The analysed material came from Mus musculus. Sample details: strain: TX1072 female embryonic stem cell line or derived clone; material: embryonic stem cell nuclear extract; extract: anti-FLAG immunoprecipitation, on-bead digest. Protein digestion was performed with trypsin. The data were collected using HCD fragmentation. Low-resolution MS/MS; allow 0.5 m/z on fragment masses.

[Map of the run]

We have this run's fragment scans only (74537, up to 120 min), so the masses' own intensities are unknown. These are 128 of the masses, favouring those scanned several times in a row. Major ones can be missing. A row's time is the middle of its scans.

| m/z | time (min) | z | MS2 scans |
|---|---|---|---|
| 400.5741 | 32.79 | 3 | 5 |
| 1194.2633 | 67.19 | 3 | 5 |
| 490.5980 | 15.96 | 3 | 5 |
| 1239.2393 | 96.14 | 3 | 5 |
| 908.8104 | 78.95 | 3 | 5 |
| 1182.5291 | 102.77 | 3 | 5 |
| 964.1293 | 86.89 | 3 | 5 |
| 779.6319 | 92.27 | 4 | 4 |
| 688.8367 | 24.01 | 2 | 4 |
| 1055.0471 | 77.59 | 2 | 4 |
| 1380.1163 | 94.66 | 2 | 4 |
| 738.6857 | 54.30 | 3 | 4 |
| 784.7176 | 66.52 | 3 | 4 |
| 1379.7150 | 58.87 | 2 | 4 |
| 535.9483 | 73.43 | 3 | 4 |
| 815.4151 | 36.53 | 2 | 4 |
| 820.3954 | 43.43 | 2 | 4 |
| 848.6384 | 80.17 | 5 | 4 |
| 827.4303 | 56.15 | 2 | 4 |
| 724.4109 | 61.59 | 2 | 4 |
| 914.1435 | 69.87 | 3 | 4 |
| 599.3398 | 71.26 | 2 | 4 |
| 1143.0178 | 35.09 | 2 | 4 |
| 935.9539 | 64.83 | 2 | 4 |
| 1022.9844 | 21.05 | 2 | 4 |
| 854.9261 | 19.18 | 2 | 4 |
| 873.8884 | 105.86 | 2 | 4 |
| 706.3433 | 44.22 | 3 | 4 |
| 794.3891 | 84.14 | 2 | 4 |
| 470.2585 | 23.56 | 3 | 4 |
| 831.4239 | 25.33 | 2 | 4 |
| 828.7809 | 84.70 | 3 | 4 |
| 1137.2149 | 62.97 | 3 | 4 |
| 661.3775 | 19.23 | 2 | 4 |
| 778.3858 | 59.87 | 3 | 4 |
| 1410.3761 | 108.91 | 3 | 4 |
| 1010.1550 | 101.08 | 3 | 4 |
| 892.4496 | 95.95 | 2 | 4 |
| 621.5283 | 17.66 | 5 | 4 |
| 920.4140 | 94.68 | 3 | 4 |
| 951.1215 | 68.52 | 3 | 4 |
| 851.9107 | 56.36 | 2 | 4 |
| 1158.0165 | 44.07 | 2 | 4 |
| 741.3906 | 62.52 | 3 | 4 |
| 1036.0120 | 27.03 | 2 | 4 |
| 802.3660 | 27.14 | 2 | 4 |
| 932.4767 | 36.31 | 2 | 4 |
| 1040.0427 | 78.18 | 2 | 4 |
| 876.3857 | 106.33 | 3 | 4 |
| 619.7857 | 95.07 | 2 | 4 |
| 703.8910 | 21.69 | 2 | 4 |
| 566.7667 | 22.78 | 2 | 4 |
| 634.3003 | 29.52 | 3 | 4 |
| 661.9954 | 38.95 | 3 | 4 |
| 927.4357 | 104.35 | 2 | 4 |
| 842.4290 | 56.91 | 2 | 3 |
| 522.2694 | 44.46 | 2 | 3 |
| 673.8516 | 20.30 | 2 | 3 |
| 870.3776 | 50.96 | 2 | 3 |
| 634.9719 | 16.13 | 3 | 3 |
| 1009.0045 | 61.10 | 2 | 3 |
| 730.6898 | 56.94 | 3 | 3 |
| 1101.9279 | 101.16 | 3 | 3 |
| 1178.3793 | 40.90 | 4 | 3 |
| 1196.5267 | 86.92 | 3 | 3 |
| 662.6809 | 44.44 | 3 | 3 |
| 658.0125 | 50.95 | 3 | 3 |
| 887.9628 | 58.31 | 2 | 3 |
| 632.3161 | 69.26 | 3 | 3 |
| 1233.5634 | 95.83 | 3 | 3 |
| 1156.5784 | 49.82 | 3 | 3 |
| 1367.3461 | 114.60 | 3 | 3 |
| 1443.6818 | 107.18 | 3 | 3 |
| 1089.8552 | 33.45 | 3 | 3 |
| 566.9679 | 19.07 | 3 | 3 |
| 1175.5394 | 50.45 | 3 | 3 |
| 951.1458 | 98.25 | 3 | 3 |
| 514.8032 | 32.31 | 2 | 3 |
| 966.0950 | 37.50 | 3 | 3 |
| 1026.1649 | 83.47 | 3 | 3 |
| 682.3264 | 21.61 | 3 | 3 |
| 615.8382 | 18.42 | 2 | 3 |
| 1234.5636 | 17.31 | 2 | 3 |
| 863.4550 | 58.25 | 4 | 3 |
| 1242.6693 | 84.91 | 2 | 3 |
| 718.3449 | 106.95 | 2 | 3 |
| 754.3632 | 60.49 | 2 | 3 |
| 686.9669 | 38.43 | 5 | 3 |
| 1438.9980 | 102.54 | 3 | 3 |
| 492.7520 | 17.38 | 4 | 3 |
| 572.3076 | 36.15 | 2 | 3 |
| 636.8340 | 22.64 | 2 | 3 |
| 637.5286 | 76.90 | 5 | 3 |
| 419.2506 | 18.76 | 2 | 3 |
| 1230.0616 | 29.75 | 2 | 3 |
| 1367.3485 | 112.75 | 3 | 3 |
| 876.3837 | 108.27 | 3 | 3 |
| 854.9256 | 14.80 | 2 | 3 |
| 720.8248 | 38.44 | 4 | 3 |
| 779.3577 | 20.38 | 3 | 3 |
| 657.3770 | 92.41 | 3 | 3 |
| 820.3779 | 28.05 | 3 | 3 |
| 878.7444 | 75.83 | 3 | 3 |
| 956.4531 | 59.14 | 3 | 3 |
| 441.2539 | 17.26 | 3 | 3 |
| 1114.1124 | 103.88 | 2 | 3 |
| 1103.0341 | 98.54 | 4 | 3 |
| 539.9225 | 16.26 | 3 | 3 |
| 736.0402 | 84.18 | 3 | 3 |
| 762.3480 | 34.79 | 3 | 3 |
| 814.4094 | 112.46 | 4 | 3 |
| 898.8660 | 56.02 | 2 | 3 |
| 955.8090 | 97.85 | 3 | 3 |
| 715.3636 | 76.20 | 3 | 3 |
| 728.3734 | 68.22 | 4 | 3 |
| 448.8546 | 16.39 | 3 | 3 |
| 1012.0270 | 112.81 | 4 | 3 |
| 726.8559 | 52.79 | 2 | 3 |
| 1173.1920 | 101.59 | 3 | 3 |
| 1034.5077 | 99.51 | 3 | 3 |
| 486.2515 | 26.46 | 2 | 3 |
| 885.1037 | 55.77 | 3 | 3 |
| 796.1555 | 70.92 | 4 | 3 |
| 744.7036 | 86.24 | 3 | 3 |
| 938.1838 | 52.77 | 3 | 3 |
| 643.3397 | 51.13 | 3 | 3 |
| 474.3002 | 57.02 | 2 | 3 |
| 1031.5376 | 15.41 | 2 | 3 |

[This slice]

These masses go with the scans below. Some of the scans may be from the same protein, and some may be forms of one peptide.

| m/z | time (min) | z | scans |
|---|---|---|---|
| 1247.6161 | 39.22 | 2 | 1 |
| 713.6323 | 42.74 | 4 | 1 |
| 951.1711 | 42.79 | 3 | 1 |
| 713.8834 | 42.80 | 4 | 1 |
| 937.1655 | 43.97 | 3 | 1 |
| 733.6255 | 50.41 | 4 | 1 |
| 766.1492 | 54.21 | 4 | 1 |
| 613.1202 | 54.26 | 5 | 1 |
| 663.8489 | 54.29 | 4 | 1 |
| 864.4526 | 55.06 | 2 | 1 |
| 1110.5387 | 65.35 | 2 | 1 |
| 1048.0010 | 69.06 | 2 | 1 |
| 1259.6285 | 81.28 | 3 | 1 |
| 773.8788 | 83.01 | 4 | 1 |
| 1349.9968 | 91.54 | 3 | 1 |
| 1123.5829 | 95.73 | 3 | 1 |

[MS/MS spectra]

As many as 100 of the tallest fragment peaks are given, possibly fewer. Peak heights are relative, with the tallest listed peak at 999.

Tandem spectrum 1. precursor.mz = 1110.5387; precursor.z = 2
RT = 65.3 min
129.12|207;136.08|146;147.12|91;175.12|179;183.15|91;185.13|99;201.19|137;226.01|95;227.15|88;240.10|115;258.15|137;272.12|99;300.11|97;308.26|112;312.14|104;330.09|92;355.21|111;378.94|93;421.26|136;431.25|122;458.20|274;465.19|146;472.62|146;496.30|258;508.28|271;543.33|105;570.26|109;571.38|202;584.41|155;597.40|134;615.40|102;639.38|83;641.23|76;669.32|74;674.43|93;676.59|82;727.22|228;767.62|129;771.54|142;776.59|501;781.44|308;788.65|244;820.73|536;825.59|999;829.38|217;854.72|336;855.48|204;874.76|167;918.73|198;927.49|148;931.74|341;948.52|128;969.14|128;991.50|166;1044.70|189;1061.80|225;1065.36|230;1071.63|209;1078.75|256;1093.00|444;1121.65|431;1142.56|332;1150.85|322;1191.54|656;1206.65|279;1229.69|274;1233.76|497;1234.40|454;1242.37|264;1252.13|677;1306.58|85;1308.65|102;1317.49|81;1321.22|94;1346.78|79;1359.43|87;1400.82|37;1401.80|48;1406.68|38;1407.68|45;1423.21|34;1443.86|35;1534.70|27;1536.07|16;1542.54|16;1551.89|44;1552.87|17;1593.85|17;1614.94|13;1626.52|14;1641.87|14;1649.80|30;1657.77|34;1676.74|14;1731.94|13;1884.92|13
Assignment: AEEQLPPLLSPPS(ph)PSTPHSR
Confidence in the match: 0.85
Competing matches: AEEQLPPLLSPPSPS(ph)TPHSR (confidence 0.10)
The fragments leave the site open.
Protein: Myosin phosphatase Rho-interacting protein (Mprip, P97434)
Fragment annotation for the first candidate:
y1	175.12
b2-H2O	183.15
b2	201.19
b3-H2O	312.14
b3	330.09
b4	458.20
y4	496.30
a5	543.33
b5	571.38
y5	597.40
y11^2	615.40
y15-H3PO4^2	776.59
y7	781.44
y15^2	825.59
y8	948.52
b9	991.50
y10-H3PO4	1044.70
parent-H3PO4^2	1061.80
b10	1078.75
y10	1142.56
y11	1229.69
y14-H2O	1534.70
y15-H3PO4	1551.89
y15	1649.80

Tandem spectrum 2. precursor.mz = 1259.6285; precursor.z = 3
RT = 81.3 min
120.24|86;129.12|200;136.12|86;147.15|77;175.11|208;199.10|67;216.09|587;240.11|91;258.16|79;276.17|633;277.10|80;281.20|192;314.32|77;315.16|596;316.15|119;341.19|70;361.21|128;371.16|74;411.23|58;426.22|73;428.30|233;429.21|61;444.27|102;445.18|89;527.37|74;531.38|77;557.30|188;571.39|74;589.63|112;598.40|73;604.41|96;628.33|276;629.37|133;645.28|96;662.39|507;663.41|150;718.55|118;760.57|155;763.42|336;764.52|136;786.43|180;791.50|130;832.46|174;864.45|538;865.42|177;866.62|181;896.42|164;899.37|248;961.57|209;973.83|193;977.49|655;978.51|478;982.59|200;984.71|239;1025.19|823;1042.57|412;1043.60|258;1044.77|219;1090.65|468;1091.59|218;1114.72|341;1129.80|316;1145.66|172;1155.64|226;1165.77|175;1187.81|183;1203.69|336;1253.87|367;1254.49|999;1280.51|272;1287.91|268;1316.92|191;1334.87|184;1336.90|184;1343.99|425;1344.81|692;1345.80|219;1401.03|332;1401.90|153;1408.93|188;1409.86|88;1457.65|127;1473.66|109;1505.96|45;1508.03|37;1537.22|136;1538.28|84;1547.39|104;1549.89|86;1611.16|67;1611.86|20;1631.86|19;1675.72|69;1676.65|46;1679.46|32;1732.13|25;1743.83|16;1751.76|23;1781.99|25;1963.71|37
Assignment: SQVIEKFEALDIEKAEHMETNMLILTTPSSDTR
Confidence in the match: 0.99
Competing matches: none found
Protein: Myosin phosphatase Rho-interacting protein (Mprip, P97434)
Fragment annotation:
immonium F	120.24
y1	175.11
b2-NH3	199.10
b2	216.09
y4^2	240.11
y2-H2O	258.16
y2	276.17
b3	315.16
b4-NH3	411.23
b4	428.30
b4+i	429.21
b5	557.30
y6-NH3	645.28
y6	662.39
y6+i	663.41
y7	763.42
y7+i	764.52
b7	832.46
y8	864.45
y8+i	865.42
y16-H2O^2 or b23^3	896.42
b8	961.57
y17^2	973.83
y9	977.49
y9+i	978.51
y26^3	982.59
b17^2	984.71
y10	1090.65
y10+i	1091.59
b19^2	1114.72
b30^3	1129.80
b10	1145.66
y11	1203.69
parent-H2O^3	1253.87
b22^2	1287.91
y23^2	1316.92
y12	1334.87
b23^2	1343.99
b24^2	1401.03
y25^2	1408.93
b25^2	1457.65
y26^2	1473.66
b26^2	1508.03
y14	1549.89
y28^2	1611.16
y29^2	1675.72
y30^2	1732.13

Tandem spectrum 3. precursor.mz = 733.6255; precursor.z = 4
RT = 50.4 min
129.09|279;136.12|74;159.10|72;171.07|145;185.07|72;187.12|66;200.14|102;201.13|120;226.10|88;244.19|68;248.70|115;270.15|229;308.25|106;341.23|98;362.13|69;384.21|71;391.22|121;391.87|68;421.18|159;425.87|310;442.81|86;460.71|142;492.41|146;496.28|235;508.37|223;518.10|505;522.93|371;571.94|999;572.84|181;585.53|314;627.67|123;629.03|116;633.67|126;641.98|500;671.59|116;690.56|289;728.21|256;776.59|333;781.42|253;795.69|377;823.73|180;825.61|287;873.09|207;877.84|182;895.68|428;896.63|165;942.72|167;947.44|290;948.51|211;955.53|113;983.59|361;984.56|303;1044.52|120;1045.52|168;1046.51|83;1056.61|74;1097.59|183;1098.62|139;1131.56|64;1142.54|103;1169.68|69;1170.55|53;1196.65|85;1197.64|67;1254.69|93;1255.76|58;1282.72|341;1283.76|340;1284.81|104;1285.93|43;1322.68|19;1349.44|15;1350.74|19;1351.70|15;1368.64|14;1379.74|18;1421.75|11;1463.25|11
Compared with scan 1, this peptide measures about 711.41 Da heavier. Shared peaks include scan 1's y4, y7, y10 and y15^2. Moved by the same mass: that scan's b5 to 1282.72 (b11 here).
Assignment: AKQDLRAEEQLPPLLSPPS(ph)PSTPHSR
Confidence in the match: 0.98
Competing matches: none found
Protein: Myosin phosphatase Rho-interacting protein (Mprip, P97434)
Fragment annotation:
b2	200.14
y2-H2O	244.19
y4^2	248.70
y7^2	391.22
y8-H3PO4^2	425.87
y4	496.28
y15-H3PO4^3 or y14^3	518.10
y10-H3PO4^2	522.93
y10^2	571.94
b10^2	585.53
b11^2	641.98
b12^2	690.56
y14-H3PO4^2 or y13^2	728.21
y15-H3PO4^2 or y14^2	776.59
y7	781.42
b14^2	795.69
y15^2	825.61
y16-H2O^2	873.09
b16^2	895.68
y9-H3PO4	947.44
b18-H2O^2	983.59
y10-H3PO4	1044.52
y9	1045.52
y9+i	1046.51
y11-H3PO4	1131.56
y10	1142.54
a11	1254.69
b11	1282.72
b11+i	1283.76
b12	1379.74

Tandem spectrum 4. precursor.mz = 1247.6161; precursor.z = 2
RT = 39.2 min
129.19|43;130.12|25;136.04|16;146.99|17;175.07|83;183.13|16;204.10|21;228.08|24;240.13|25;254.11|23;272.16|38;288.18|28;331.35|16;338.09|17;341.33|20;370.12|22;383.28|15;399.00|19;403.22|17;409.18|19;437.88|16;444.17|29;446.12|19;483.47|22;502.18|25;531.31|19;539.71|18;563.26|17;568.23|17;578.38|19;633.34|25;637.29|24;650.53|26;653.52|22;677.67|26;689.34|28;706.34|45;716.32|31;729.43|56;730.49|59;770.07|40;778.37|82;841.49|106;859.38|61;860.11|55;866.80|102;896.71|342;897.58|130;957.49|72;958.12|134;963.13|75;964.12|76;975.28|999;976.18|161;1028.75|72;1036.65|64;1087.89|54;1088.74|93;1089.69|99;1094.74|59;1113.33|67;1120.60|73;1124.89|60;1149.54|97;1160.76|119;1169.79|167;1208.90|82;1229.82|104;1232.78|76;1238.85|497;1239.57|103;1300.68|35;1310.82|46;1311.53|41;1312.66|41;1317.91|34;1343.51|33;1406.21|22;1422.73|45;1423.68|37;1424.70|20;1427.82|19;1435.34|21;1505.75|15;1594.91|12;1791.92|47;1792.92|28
Assignment: RDFASEAPTAPLSDACPLSPHRR
Confidence in the match: 0.90
Competing matches: none found
Protein: Myosin phosphatase Rho-interacting protein (Mprip, P97434)
Fragment annotation:
a1	129.19
y1	175.07
b2-H2O	254.11
b2	272.16
b6-NH3	689.34
b6	706.34
y16^2	859.38
b9-H2O	957.49
b9	975.28
b9+i	976.18
y9	1036.65
b22^2 or y22-H2O^2	1160.76
y22^2	1169.79
parent-H2O^2	1238.85
b12-NH3	1239.57
b13	1343.51

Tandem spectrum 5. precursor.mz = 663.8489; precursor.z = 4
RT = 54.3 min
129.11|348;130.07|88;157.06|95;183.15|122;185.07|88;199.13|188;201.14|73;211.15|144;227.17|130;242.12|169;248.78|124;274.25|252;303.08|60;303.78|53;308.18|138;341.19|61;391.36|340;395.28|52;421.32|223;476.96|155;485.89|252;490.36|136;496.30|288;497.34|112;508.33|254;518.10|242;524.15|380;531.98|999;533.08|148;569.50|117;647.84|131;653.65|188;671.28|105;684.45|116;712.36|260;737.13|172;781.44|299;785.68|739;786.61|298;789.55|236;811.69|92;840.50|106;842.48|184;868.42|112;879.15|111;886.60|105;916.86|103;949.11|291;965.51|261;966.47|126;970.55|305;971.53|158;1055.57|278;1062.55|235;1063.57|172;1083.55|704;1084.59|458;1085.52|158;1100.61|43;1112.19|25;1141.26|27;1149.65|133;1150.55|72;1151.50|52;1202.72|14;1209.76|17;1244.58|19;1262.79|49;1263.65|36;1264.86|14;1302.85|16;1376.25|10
Compared with scan 3, the neutral mass is about 279.11 Da lighter. Recurring here: that scan's y4, y4^2, y7 and y7^2.
Assignment: QDLRAEEQLPPLLSPPSPSTPHSR
Confidence in the match: 0.99
Competing matches: none found
Protein: Myosin phosphatase Rho-interacting protein (Mprip, P97434)
Fragment annotation:
y1-H2O	157.06
b2-NH3	227.17
y4^2	248.78
y7^2	391.36
y4	496.30
y4+i	497.34
y15^3	524.15
y10^2	531.98
y6	684.45
y14^2	737.13
y7	781.44
y15^2	785.68
b7	842.48
y8	868.42
y9	965.51
y9+i	966.47
y18^2 or b8	970.55
a9	1055.57
y10	1062.55
y10+i	1063.57
b9	1083.55
b9+i	1084.59
y11	1149.65
y11+i	1150.55

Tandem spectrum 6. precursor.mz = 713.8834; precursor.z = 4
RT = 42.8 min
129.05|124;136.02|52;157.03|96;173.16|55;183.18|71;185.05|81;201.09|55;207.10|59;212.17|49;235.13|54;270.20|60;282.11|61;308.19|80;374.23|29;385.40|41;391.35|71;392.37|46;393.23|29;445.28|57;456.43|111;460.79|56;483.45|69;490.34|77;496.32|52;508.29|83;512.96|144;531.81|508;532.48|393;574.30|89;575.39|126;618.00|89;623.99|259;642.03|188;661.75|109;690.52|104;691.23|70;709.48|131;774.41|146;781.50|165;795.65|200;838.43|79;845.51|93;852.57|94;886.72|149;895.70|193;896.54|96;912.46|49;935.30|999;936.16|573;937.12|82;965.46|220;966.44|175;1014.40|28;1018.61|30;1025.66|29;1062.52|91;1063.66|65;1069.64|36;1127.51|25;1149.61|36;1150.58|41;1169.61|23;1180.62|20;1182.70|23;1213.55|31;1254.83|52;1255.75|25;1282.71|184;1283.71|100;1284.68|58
Assignment: AKQDLRAEEQLPPLLSPPSPSTPHSR as its M+1 isotope
Confidence in the match: 0.90
Competing matches: none found
Protein: Myosin phosphatase Rho-interacting protein (Mprip, P97434)
Fragment annotation:
y1-H2O	157.03
b2-NH3	183.18
y7^2	391.35
y9^2	483.45
y4	496.32
y10^2	531.81
y11^2	575.39
b11^2	642.03
b12^2 or y19^3	690.52
parent-H2O^4	709.48
y7	781.50
b14^2	795.65
b16-H2O^2	886.72
b16^2	895.70
b8	912.46
b17-H2O^2	935.30
y9	965.46
y10	1062.52
y10+i	1063.66
y11	1149.61
b10	1169.61
b11	1282.71
b11+i	1283.71

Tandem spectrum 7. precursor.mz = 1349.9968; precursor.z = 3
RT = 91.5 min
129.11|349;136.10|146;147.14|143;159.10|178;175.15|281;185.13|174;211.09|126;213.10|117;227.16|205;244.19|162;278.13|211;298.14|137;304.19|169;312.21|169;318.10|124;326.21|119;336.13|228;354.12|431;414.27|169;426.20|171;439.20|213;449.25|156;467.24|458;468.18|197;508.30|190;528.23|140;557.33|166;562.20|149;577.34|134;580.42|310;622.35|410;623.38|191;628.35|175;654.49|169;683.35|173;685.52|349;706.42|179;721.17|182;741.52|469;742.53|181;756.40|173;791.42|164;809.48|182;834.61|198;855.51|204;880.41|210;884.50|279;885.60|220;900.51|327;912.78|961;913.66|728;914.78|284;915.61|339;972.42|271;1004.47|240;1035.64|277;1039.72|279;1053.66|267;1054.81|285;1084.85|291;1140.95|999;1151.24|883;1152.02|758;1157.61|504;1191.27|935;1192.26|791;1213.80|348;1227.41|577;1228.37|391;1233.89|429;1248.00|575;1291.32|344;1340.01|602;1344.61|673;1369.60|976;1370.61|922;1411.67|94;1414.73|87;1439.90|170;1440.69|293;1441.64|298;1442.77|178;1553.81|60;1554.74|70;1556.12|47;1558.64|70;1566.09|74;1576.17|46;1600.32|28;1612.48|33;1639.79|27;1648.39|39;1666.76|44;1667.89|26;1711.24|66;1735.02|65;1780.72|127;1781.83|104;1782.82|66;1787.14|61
Assignment: ESHLLNDEDLTQ(deam)AKPIYGGWLLLAPDGTDFDNPVHR
Confidence in the match: 0.65
Competing matches: something unlisted (confidence 0.35)
Protein: Myosin phosphatase Rho-interacting protein (Mprip, P97434), if the peptide is right
Fragment annotation:
immonium Y	136.10
immonium W	159.10
y1	175.15
y2	312.21
a3	326.21
b3-H2O	336.13
b3	354.12
a4	439.20
b4-H2O	449.25
b4	467.24
b4+i	468.18
y4	508.30
b5	580.42
y5	622.35
y5+i	623.38
y12^2	685.52
b7-H2O	791.42
b7	809.48
y7	884.50
b18-H2O^2	1004.47
y10	1157.61
y22^2	1227.41
b22^2	1248.00
y23^2	1291.32
b24^2	1340.01
y12	1369.60
y12+i	1370.61
y13	1440.69
y26^2	1441.64
y14	1553.81
y14+i	1554.74
y28^2	1556.12
y15	1666.76
y15+i	1667.89
y31^2	1735.02

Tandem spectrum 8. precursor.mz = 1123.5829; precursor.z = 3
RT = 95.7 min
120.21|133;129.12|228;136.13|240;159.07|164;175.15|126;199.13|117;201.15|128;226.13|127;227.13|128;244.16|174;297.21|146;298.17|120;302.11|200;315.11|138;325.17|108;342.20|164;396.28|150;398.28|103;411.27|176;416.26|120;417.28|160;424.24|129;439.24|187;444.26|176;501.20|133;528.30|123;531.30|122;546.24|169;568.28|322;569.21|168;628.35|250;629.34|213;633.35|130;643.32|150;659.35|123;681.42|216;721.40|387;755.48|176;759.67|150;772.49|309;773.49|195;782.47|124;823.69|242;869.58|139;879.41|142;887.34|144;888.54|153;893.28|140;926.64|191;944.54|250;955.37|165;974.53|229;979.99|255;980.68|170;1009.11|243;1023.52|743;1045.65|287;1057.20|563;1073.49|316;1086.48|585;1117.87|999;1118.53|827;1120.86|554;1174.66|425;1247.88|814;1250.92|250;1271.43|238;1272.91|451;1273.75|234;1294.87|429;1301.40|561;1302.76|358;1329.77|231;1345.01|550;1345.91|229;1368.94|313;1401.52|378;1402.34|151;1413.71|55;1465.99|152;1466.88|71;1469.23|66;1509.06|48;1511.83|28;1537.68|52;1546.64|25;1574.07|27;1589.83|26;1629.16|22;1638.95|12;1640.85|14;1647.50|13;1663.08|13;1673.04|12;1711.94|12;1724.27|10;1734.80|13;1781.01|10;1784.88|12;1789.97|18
Assignment: LSTHELTSLLEKELEQSQKEASDLLEQNR
Confidence in the match: 0.99
Competing matches: none found
Protein: Myosin phosphatase Rho-interacting protein (Mprip, P97434)
Fragment annotation:
y1	175.15
b2	201.15
b3	302.11
a4	411.27
y3	417.28
b4	439.24
y7^2	444.26
y4-H2O	528.30
y4	546.24
b5	568.28
y5	659.35
b6	681.42
y6-NH3	755.48
y13^2	759.67
y6	772.49
y6+i	773.49
b7	782.47
y14^2	823.69
b8	869.58
b16^2	926.64
y16^2	944.54
y8	974.53
y17^2	1009.11
y26^3	1023.52
y9	1045.65
y27^3	1057.20
y18^2	1073.49
parent-H2O^3	1117.87
y10	1174.66
y21^2	1250.92
y11	1302.76
y23^2	1345.01
y24^2	1401.52
y12-NH3	1413.71
y25^2	1465.99

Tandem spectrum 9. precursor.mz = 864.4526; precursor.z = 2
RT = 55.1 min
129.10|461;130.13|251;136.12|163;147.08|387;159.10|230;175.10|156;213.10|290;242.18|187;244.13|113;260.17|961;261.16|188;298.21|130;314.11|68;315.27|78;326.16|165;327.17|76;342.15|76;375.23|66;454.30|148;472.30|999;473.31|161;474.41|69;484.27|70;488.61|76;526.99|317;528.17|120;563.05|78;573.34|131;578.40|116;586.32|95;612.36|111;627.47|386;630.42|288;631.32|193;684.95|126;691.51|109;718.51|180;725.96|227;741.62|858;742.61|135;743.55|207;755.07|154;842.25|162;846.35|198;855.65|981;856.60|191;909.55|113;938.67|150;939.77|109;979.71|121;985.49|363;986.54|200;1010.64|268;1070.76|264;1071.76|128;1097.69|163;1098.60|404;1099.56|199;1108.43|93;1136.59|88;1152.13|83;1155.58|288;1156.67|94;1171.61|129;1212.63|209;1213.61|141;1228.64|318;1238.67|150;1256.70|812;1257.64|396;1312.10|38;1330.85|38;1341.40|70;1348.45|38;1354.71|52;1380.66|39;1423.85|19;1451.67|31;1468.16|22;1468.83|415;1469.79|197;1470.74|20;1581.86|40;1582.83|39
Assignment: MDIDRSPGLLGTPDLK
Confidence in the match: 0.99
Competing matches: none found
Protein: Myosin phosphatase Rho-interacting protein (Mprip, P97434)
Fragment annotation:
y1-H2O	129.10
y1	147.08
y2-H2O	242.18
y2	260.17
b3-H2O	342.15
y3	375.23
y4-H2O	454.30
y4	472.30
y4+i	473.31
b9-H2O^2	484.27
y5	573.34
b11^2	578.40
y6-H2O	612.36
y12^2	627.47
y6	630.42
b5	631.32
y13^2	684.95
y14^2	741.62
y7	743.55
parent-H2O^2	855.65
y8	856.60
b9	985.49
b9+i	986.54
y10	1010.64
y11	1097.69
b10	1098.60
b10+i	1099.56
b11	1155.58
b11+i	1156.67
b12-H2O	1238.67
b12	1256.70
b12+i	1257.64
b14-NH3	1451.67
b14	1468.83
b14+i	1469.79
b15	1581.86
b15+i	1582.83

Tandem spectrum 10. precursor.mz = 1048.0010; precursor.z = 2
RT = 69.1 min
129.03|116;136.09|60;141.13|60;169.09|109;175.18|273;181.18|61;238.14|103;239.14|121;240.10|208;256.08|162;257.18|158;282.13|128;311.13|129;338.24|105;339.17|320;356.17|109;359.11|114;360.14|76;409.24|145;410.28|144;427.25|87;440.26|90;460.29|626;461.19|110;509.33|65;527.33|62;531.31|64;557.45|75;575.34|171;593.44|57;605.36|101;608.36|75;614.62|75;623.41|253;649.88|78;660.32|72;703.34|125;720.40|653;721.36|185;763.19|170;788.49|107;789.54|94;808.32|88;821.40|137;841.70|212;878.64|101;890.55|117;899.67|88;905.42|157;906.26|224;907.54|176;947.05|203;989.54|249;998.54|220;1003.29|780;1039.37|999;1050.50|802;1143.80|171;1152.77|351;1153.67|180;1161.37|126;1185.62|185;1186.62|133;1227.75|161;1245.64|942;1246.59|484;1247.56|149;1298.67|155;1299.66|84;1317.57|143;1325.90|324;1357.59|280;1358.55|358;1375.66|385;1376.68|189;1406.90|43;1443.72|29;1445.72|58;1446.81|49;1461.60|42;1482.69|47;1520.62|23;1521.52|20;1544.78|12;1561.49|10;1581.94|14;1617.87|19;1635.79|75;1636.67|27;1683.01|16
Assignment: RFGMLDTIDGPGMEDTALR
Confidence in the match: 0.99
Competing matches: none found
Protein: Myosin phosphatase Rho-interacting protein (Mprip, P97434)
Fragment annotation:
a1	129.03
y1	175.18
y4	460.29
y4+i	461.19
y5-H2O	557.45
y5	575.34
b5	605.36
b6-NH3	703.34
b6	720.40
b6+i	721.36
b7	821.40
y9	989.54
parent-H2O^2	1039.37
b11-H2O	1185.62
y13-H2O	1357.59
y13	1375.66
y13+i	1376.68
b14	1520.62
b14+i	1521.52
b15-H2O	1617.87
b15	1635.79
b15+i	1636.67

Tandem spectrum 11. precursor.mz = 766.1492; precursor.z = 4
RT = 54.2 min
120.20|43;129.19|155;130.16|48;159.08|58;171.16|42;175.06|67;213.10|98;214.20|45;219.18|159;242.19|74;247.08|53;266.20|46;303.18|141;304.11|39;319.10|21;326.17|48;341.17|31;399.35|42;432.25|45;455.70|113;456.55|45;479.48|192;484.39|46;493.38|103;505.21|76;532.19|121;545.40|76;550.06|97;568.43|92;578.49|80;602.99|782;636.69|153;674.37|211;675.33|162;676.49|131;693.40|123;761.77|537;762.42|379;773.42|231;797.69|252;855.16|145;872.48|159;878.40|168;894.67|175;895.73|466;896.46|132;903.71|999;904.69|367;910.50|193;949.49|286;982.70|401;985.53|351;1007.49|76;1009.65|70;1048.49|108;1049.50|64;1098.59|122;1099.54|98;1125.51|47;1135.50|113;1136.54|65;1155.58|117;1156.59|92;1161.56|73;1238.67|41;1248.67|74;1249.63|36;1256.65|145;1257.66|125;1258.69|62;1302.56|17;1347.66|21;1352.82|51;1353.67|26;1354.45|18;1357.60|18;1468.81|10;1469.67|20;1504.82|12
Relative to scan 9, the neutral mass is about 1333.68 Da heavier. The peaks in common include that scan's b9, b10, b11, b11^2, b12 and b14.
Assignment: MDIDRSPGLLGTPDLKTQNVHVEIEQR
Confidence in the match: 0.99
Competing matches: none found
Protein: Myosin phosphatase Rho-interacting protein (Mprip, P97434)
Fragment annotation:
y1	175.06
a2	219.18
b2	247.08
y2	303.18
y3	432.25
y7^2	455.70
b9^2	493.38
y8^2	505.21
y13^3	532.19
y4	545.40
b10^2	550.06
b11^2	578.49
y15^3	602.99
y16^3	636.69
y5	674.37
y18^3	693.40
parent-H2O^4	761.77
y6	773.42
y13^2	797.69
y14^2	855.16
b8	872.48
y15-H2O^2	894.67
y15^2	903.71
y7	910.50
y17^2	982.70
b9	985.53
y8	1009.65
b10	1098.59
b10+i	1099.54
b11	1155.58
b11+i	1156.59
b12-H2O	1238.67
b12	1256.65
b12+i	1257.66
y11	1352.82
b14	1468.81

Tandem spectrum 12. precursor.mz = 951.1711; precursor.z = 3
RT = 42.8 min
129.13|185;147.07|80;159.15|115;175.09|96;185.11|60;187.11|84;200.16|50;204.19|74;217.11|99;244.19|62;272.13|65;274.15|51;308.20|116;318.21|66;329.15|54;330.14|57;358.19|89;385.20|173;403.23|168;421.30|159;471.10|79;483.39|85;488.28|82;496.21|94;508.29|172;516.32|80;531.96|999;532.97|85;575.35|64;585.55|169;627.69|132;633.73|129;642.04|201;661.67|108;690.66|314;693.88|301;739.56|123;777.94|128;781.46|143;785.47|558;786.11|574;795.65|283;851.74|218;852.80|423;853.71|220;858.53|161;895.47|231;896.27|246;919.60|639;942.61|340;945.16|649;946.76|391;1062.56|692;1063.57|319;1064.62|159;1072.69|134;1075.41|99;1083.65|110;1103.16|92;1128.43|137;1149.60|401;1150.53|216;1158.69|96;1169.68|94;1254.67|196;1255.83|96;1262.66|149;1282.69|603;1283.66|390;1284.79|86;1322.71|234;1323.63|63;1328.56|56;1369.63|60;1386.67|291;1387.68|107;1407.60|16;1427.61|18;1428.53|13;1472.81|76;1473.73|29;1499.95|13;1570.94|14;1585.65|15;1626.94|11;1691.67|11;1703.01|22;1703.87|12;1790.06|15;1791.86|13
Against scan 3, this peptide measures about 79.98 Da lighter. Shared peaks include that scan's b2, b10^2, b11, b11^2, b14^2, y4 and y7. Moved by the same mass, divided by the ion's charge: that scan's y10 to 1062.56, y10^2 to 531.96, y15^2 to 785.47.
Assignment: AKQDLRAEEQLPPLLSPPSPSTPHSR
Confidence in the match: 0.90
Competing matches: none found
Protein: Myosin phosphatase Rho-interacting protein (Mprip, P97434)
Fragment annotation:
y1	175.09
b2	200.16
y2-H2O	244.19
y9^2	483.39
y4	496.21
y10^2	531.96
y11^2	575.35
b10^2	585.55
b11^2	642.04
y19^3 or b12^2	690.66
y7	781.46
y15^2	785.47
b14^2	795.65
b16^2 or b8-NH3	895.47
parent-H2O^3	945.16
y10	1062.56
y10+i	1063.57
b21^2	1128.43
y11	1149.60
y11+i	1150.53
b10	1169.68
y12	1262.66
b11	1282.69
b11+i	1283.66
y14	1472.81
y14+i	1473.73
b15	1703.01
b15+i	1703.87
b16	1790.06

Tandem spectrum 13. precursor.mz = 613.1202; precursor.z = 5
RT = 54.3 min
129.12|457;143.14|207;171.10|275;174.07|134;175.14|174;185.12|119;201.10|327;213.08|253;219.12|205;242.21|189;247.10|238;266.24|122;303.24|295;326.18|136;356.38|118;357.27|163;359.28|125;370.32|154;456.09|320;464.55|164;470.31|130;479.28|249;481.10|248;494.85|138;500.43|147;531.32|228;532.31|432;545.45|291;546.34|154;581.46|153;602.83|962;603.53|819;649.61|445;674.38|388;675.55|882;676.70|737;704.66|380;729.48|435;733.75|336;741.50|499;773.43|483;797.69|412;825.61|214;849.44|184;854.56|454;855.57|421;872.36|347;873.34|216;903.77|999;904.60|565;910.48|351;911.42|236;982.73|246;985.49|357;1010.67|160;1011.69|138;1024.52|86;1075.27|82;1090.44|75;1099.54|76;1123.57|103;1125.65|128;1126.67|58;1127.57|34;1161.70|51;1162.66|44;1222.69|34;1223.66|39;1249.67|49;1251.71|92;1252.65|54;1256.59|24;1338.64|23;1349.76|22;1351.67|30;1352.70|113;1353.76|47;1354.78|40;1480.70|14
The same neutral mass as scan 11, in a different charge state and at about the same time. Shared peaks include that scan's y6, y7, y11, y13^2, y13^3, y15^2, y15^3 and y17^2.
Assignment: MDIDRSPGLLGTPDLKTQNVHVEIEQR
Confidence in the match: 0.99
Competing matches: none found
Protein: Myosin phosphatase Rho-interacting protein (Mprip, P97434)
Fragment annotation:
y1	175.14
a2	219.12
b2	247.10
y2	303.24
y13^3	532.31
y4	545.45
y15^3	602.83
y5	674.38
y6	773.43
y13^2	797.69
b8	872.36
b8+i	873.34
y15^2	903.77
y7	910.48
y7+i	911.42
y17^2	982.73
b9	985.49
y9	1123.57
y10	1251.71
y10+i	1252.65
b12	1256.59
y24^2	1351.67
y11	1352.70
y12	1480.70

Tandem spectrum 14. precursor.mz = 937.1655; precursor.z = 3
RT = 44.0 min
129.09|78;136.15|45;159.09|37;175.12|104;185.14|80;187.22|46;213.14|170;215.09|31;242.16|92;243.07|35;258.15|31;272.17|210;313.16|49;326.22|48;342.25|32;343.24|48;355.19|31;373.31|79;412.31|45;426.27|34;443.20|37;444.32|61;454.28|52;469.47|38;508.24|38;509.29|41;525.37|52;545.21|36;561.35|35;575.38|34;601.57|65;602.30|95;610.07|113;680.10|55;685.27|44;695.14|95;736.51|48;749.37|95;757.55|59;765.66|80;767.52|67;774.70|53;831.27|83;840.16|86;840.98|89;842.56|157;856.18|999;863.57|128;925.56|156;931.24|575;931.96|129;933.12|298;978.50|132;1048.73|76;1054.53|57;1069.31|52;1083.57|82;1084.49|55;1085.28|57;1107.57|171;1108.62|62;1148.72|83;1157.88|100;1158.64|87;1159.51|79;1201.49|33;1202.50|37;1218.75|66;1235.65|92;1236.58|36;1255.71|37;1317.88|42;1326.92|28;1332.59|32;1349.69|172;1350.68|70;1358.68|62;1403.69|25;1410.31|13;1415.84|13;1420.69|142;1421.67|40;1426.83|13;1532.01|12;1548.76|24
Assignment: QDLRAEEQLPPLLSPPSPSTPHSRR as its M+1 isotope
Confidence in the match: 0.90
Competing matches: none found
Protein: Myosin phosphatase Rho-interacting protein (Mprip, P97434)
Fragment annotation:
y1	175.12
y2-H2O	313.16
y8^2	469.47
y10^2	561.35
y11^2	610.07
y7	840.16
b7	842.56
y23^3	856.18
y16^2	863.57
parent-H2O^3	931.24
y19^2	1048.73
b9	1083.57
b9+i	1084.49
y21^2	1148.72
y11	1218.75
b24^2	1317.88
y14	1532.01

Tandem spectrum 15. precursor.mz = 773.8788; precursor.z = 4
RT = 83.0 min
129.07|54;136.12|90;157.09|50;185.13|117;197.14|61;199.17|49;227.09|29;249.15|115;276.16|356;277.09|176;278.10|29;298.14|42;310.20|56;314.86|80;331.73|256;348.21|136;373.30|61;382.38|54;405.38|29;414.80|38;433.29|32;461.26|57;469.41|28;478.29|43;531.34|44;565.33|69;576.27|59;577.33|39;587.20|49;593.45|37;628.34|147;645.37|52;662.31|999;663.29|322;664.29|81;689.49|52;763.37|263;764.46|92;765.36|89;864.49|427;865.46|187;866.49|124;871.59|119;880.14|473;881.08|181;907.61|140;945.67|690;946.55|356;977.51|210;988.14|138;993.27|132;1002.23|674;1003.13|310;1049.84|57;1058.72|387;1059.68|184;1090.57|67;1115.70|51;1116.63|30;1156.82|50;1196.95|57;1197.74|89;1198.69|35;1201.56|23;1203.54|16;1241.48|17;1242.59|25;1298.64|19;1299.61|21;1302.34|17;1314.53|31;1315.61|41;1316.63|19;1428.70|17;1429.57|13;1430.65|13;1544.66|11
Compared with scan 2, this peptide measures about 684.38 Da lighter. Shared peaks include scan 2's y2, y6, y7, y8, y9 and y10. Moved by the same mass, divided by the ion's charge: that scan's b22^2 to 945.67 (b16^2 here), b23^2 to 1002.23 (b17^2 here), b24^2 to 1058.72 (b18^2 here).
Assignment: FEALDIEKAEHMETNMLILTTPSSDTR
Confidence in the match: 0.99
Competing matches: none found
Protein: Myosin phosphatase Rho-interacting protein (Mprip, P97434)
Fragment annotation:
y1-H2O	157.09
a2	249.15
y2	276.16
y6^2	331.73
b3	348.21
y7^2	382.38
y4	478.29
y5	565.33
b5	576.27
y6-NH3	645.37
y6	662.31
y6+i	663.29
b6	689.49
y7	763.37
y7+i	764.46
y8	864.49
y8+i	865.46
b15^2	880.14
b16^2	945.67
y9	977.51
b17-H2O^2	993.27
b17^2	1002.23
b18^2	1058.72
y10	1090.57

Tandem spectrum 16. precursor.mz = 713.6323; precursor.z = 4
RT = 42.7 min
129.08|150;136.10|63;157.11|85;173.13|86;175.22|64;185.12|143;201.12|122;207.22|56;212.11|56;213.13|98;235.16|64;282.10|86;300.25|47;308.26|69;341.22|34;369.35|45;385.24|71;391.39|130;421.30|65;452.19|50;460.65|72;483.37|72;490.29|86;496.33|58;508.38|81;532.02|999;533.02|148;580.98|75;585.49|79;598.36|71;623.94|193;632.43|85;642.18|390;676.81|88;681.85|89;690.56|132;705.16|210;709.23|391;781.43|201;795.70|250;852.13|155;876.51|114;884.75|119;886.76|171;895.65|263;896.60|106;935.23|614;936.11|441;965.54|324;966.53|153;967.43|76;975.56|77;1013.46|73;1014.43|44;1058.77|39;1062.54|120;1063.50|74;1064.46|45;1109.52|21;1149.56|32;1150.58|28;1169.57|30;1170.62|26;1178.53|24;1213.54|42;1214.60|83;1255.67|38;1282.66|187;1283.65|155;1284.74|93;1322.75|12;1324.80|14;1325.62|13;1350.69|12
Same neutral mass as scan 12, in a different charge state and at about the same time. The peaks in common include scan 12's b14^2, y1, y4, y7, y9^2, y10, y10^2 and y11.
Assignment: AKQDLRAEEQLPPLLSPPSPSTPHSR
Confidence in the match: 0.90
Competing matches: none found
Protein: Myosin phosphatase Rho-interacting protein (Mprip, P97434)
Fragment annotation:
y1-H2O	157.11
y1	175.22
a3	300.25
y7^2	391.39
y9^2	483.37
y4	496.33
y10^2	532.02
b10^2	585.49
b11^2	642.18
b12^2 or y19^3	690.56
parent-H2O^4	709.23
y7	781.43
b14^2	795.70
b15^2	852.13
b16-H2O^2	886.76
b16^2	895.65
b17-H2O^2	935.23
y9	965.54
y9+i	966.53
y10	1062.54
y10+i	1063.50
y11	1149.56
y11+i	1150.58
b10	1169.57
b10+i	1170.62
b22^2	1178.53
b11	1282.66
b11+i	1283.65

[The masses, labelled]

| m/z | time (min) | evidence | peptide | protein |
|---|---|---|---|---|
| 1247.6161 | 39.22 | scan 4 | RDFASEAPTAPLSDACPLSPHRR | Mprip |
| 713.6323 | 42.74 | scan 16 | AKQDLRAEEQLPPLLSPPSPSTPHSR | Mprip |
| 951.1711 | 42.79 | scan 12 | AKQDLRAEEQLPPLLSPPSPSTPHSR | Mprip |
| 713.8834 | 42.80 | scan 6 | AKQDLRAEEQLPPLLSPPSPSTPHSR as its M+1 isotope | Mprip |
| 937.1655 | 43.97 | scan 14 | QDLRAEEQLPPLLSPPSPSTPHSRR as its M+1 isotope | Mprip |
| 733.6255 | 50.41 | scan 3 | AKQDLRAEEQLPPLLSPPS(ph)PSTPHSR | Mprip |
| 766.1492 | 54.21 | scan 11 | MDIDRSPGLLGTPDLKTQNVHVEIEQR | Mprip |
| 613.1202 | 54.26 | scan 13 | MDIDRSPGLLGTPDLKTQNVHVEIEQR | Mprip |
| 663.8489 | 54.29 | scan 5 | QDLRAEEQLPPLLSPPSPSTPHSR | Mprip |
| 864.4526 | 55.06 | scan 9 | MDIDRSPGLLGTPDLK | Mprip |
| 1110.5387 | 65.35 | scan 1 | AEEQLPPLLSPPS(ph)PSTPHSR (site uncertain) | Mprip |
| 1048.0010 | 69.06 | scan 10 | RFGMLDTIDGPGMEDTALR | Mprip |
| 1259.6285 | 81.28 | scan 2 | SQVIEKFEALDIEKAEHMETNMLILTTPSSDTR | Mprip |
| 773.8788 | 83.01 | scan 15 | FEALDIEKAEHMETNMLILTTPSSDTR | Mprip |
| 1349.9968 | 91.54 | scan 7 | ESHLLNDEDLTQ(deam)AKPIYGGWLLLAPDGTDFDNPVHR (uncertain) | Mprip, if the peptide is right |
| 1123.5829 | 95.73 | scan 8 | LSTHELTSLLEKELEQSQKEASDLLEQNR | Mprip |

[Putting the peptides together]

- Scans 1, 2, 3, 4, 5, 6, 8, 9, 10, 11, 12, 13, 14, 15 and 16: 11 peptides of Myosin phosphatase Rho-interacting protein (Mprip, P97434). These scans cover residues 274-333, 346-368, 593-638 and 669-697 of its 1024 residues. Scan 7 may belong here too.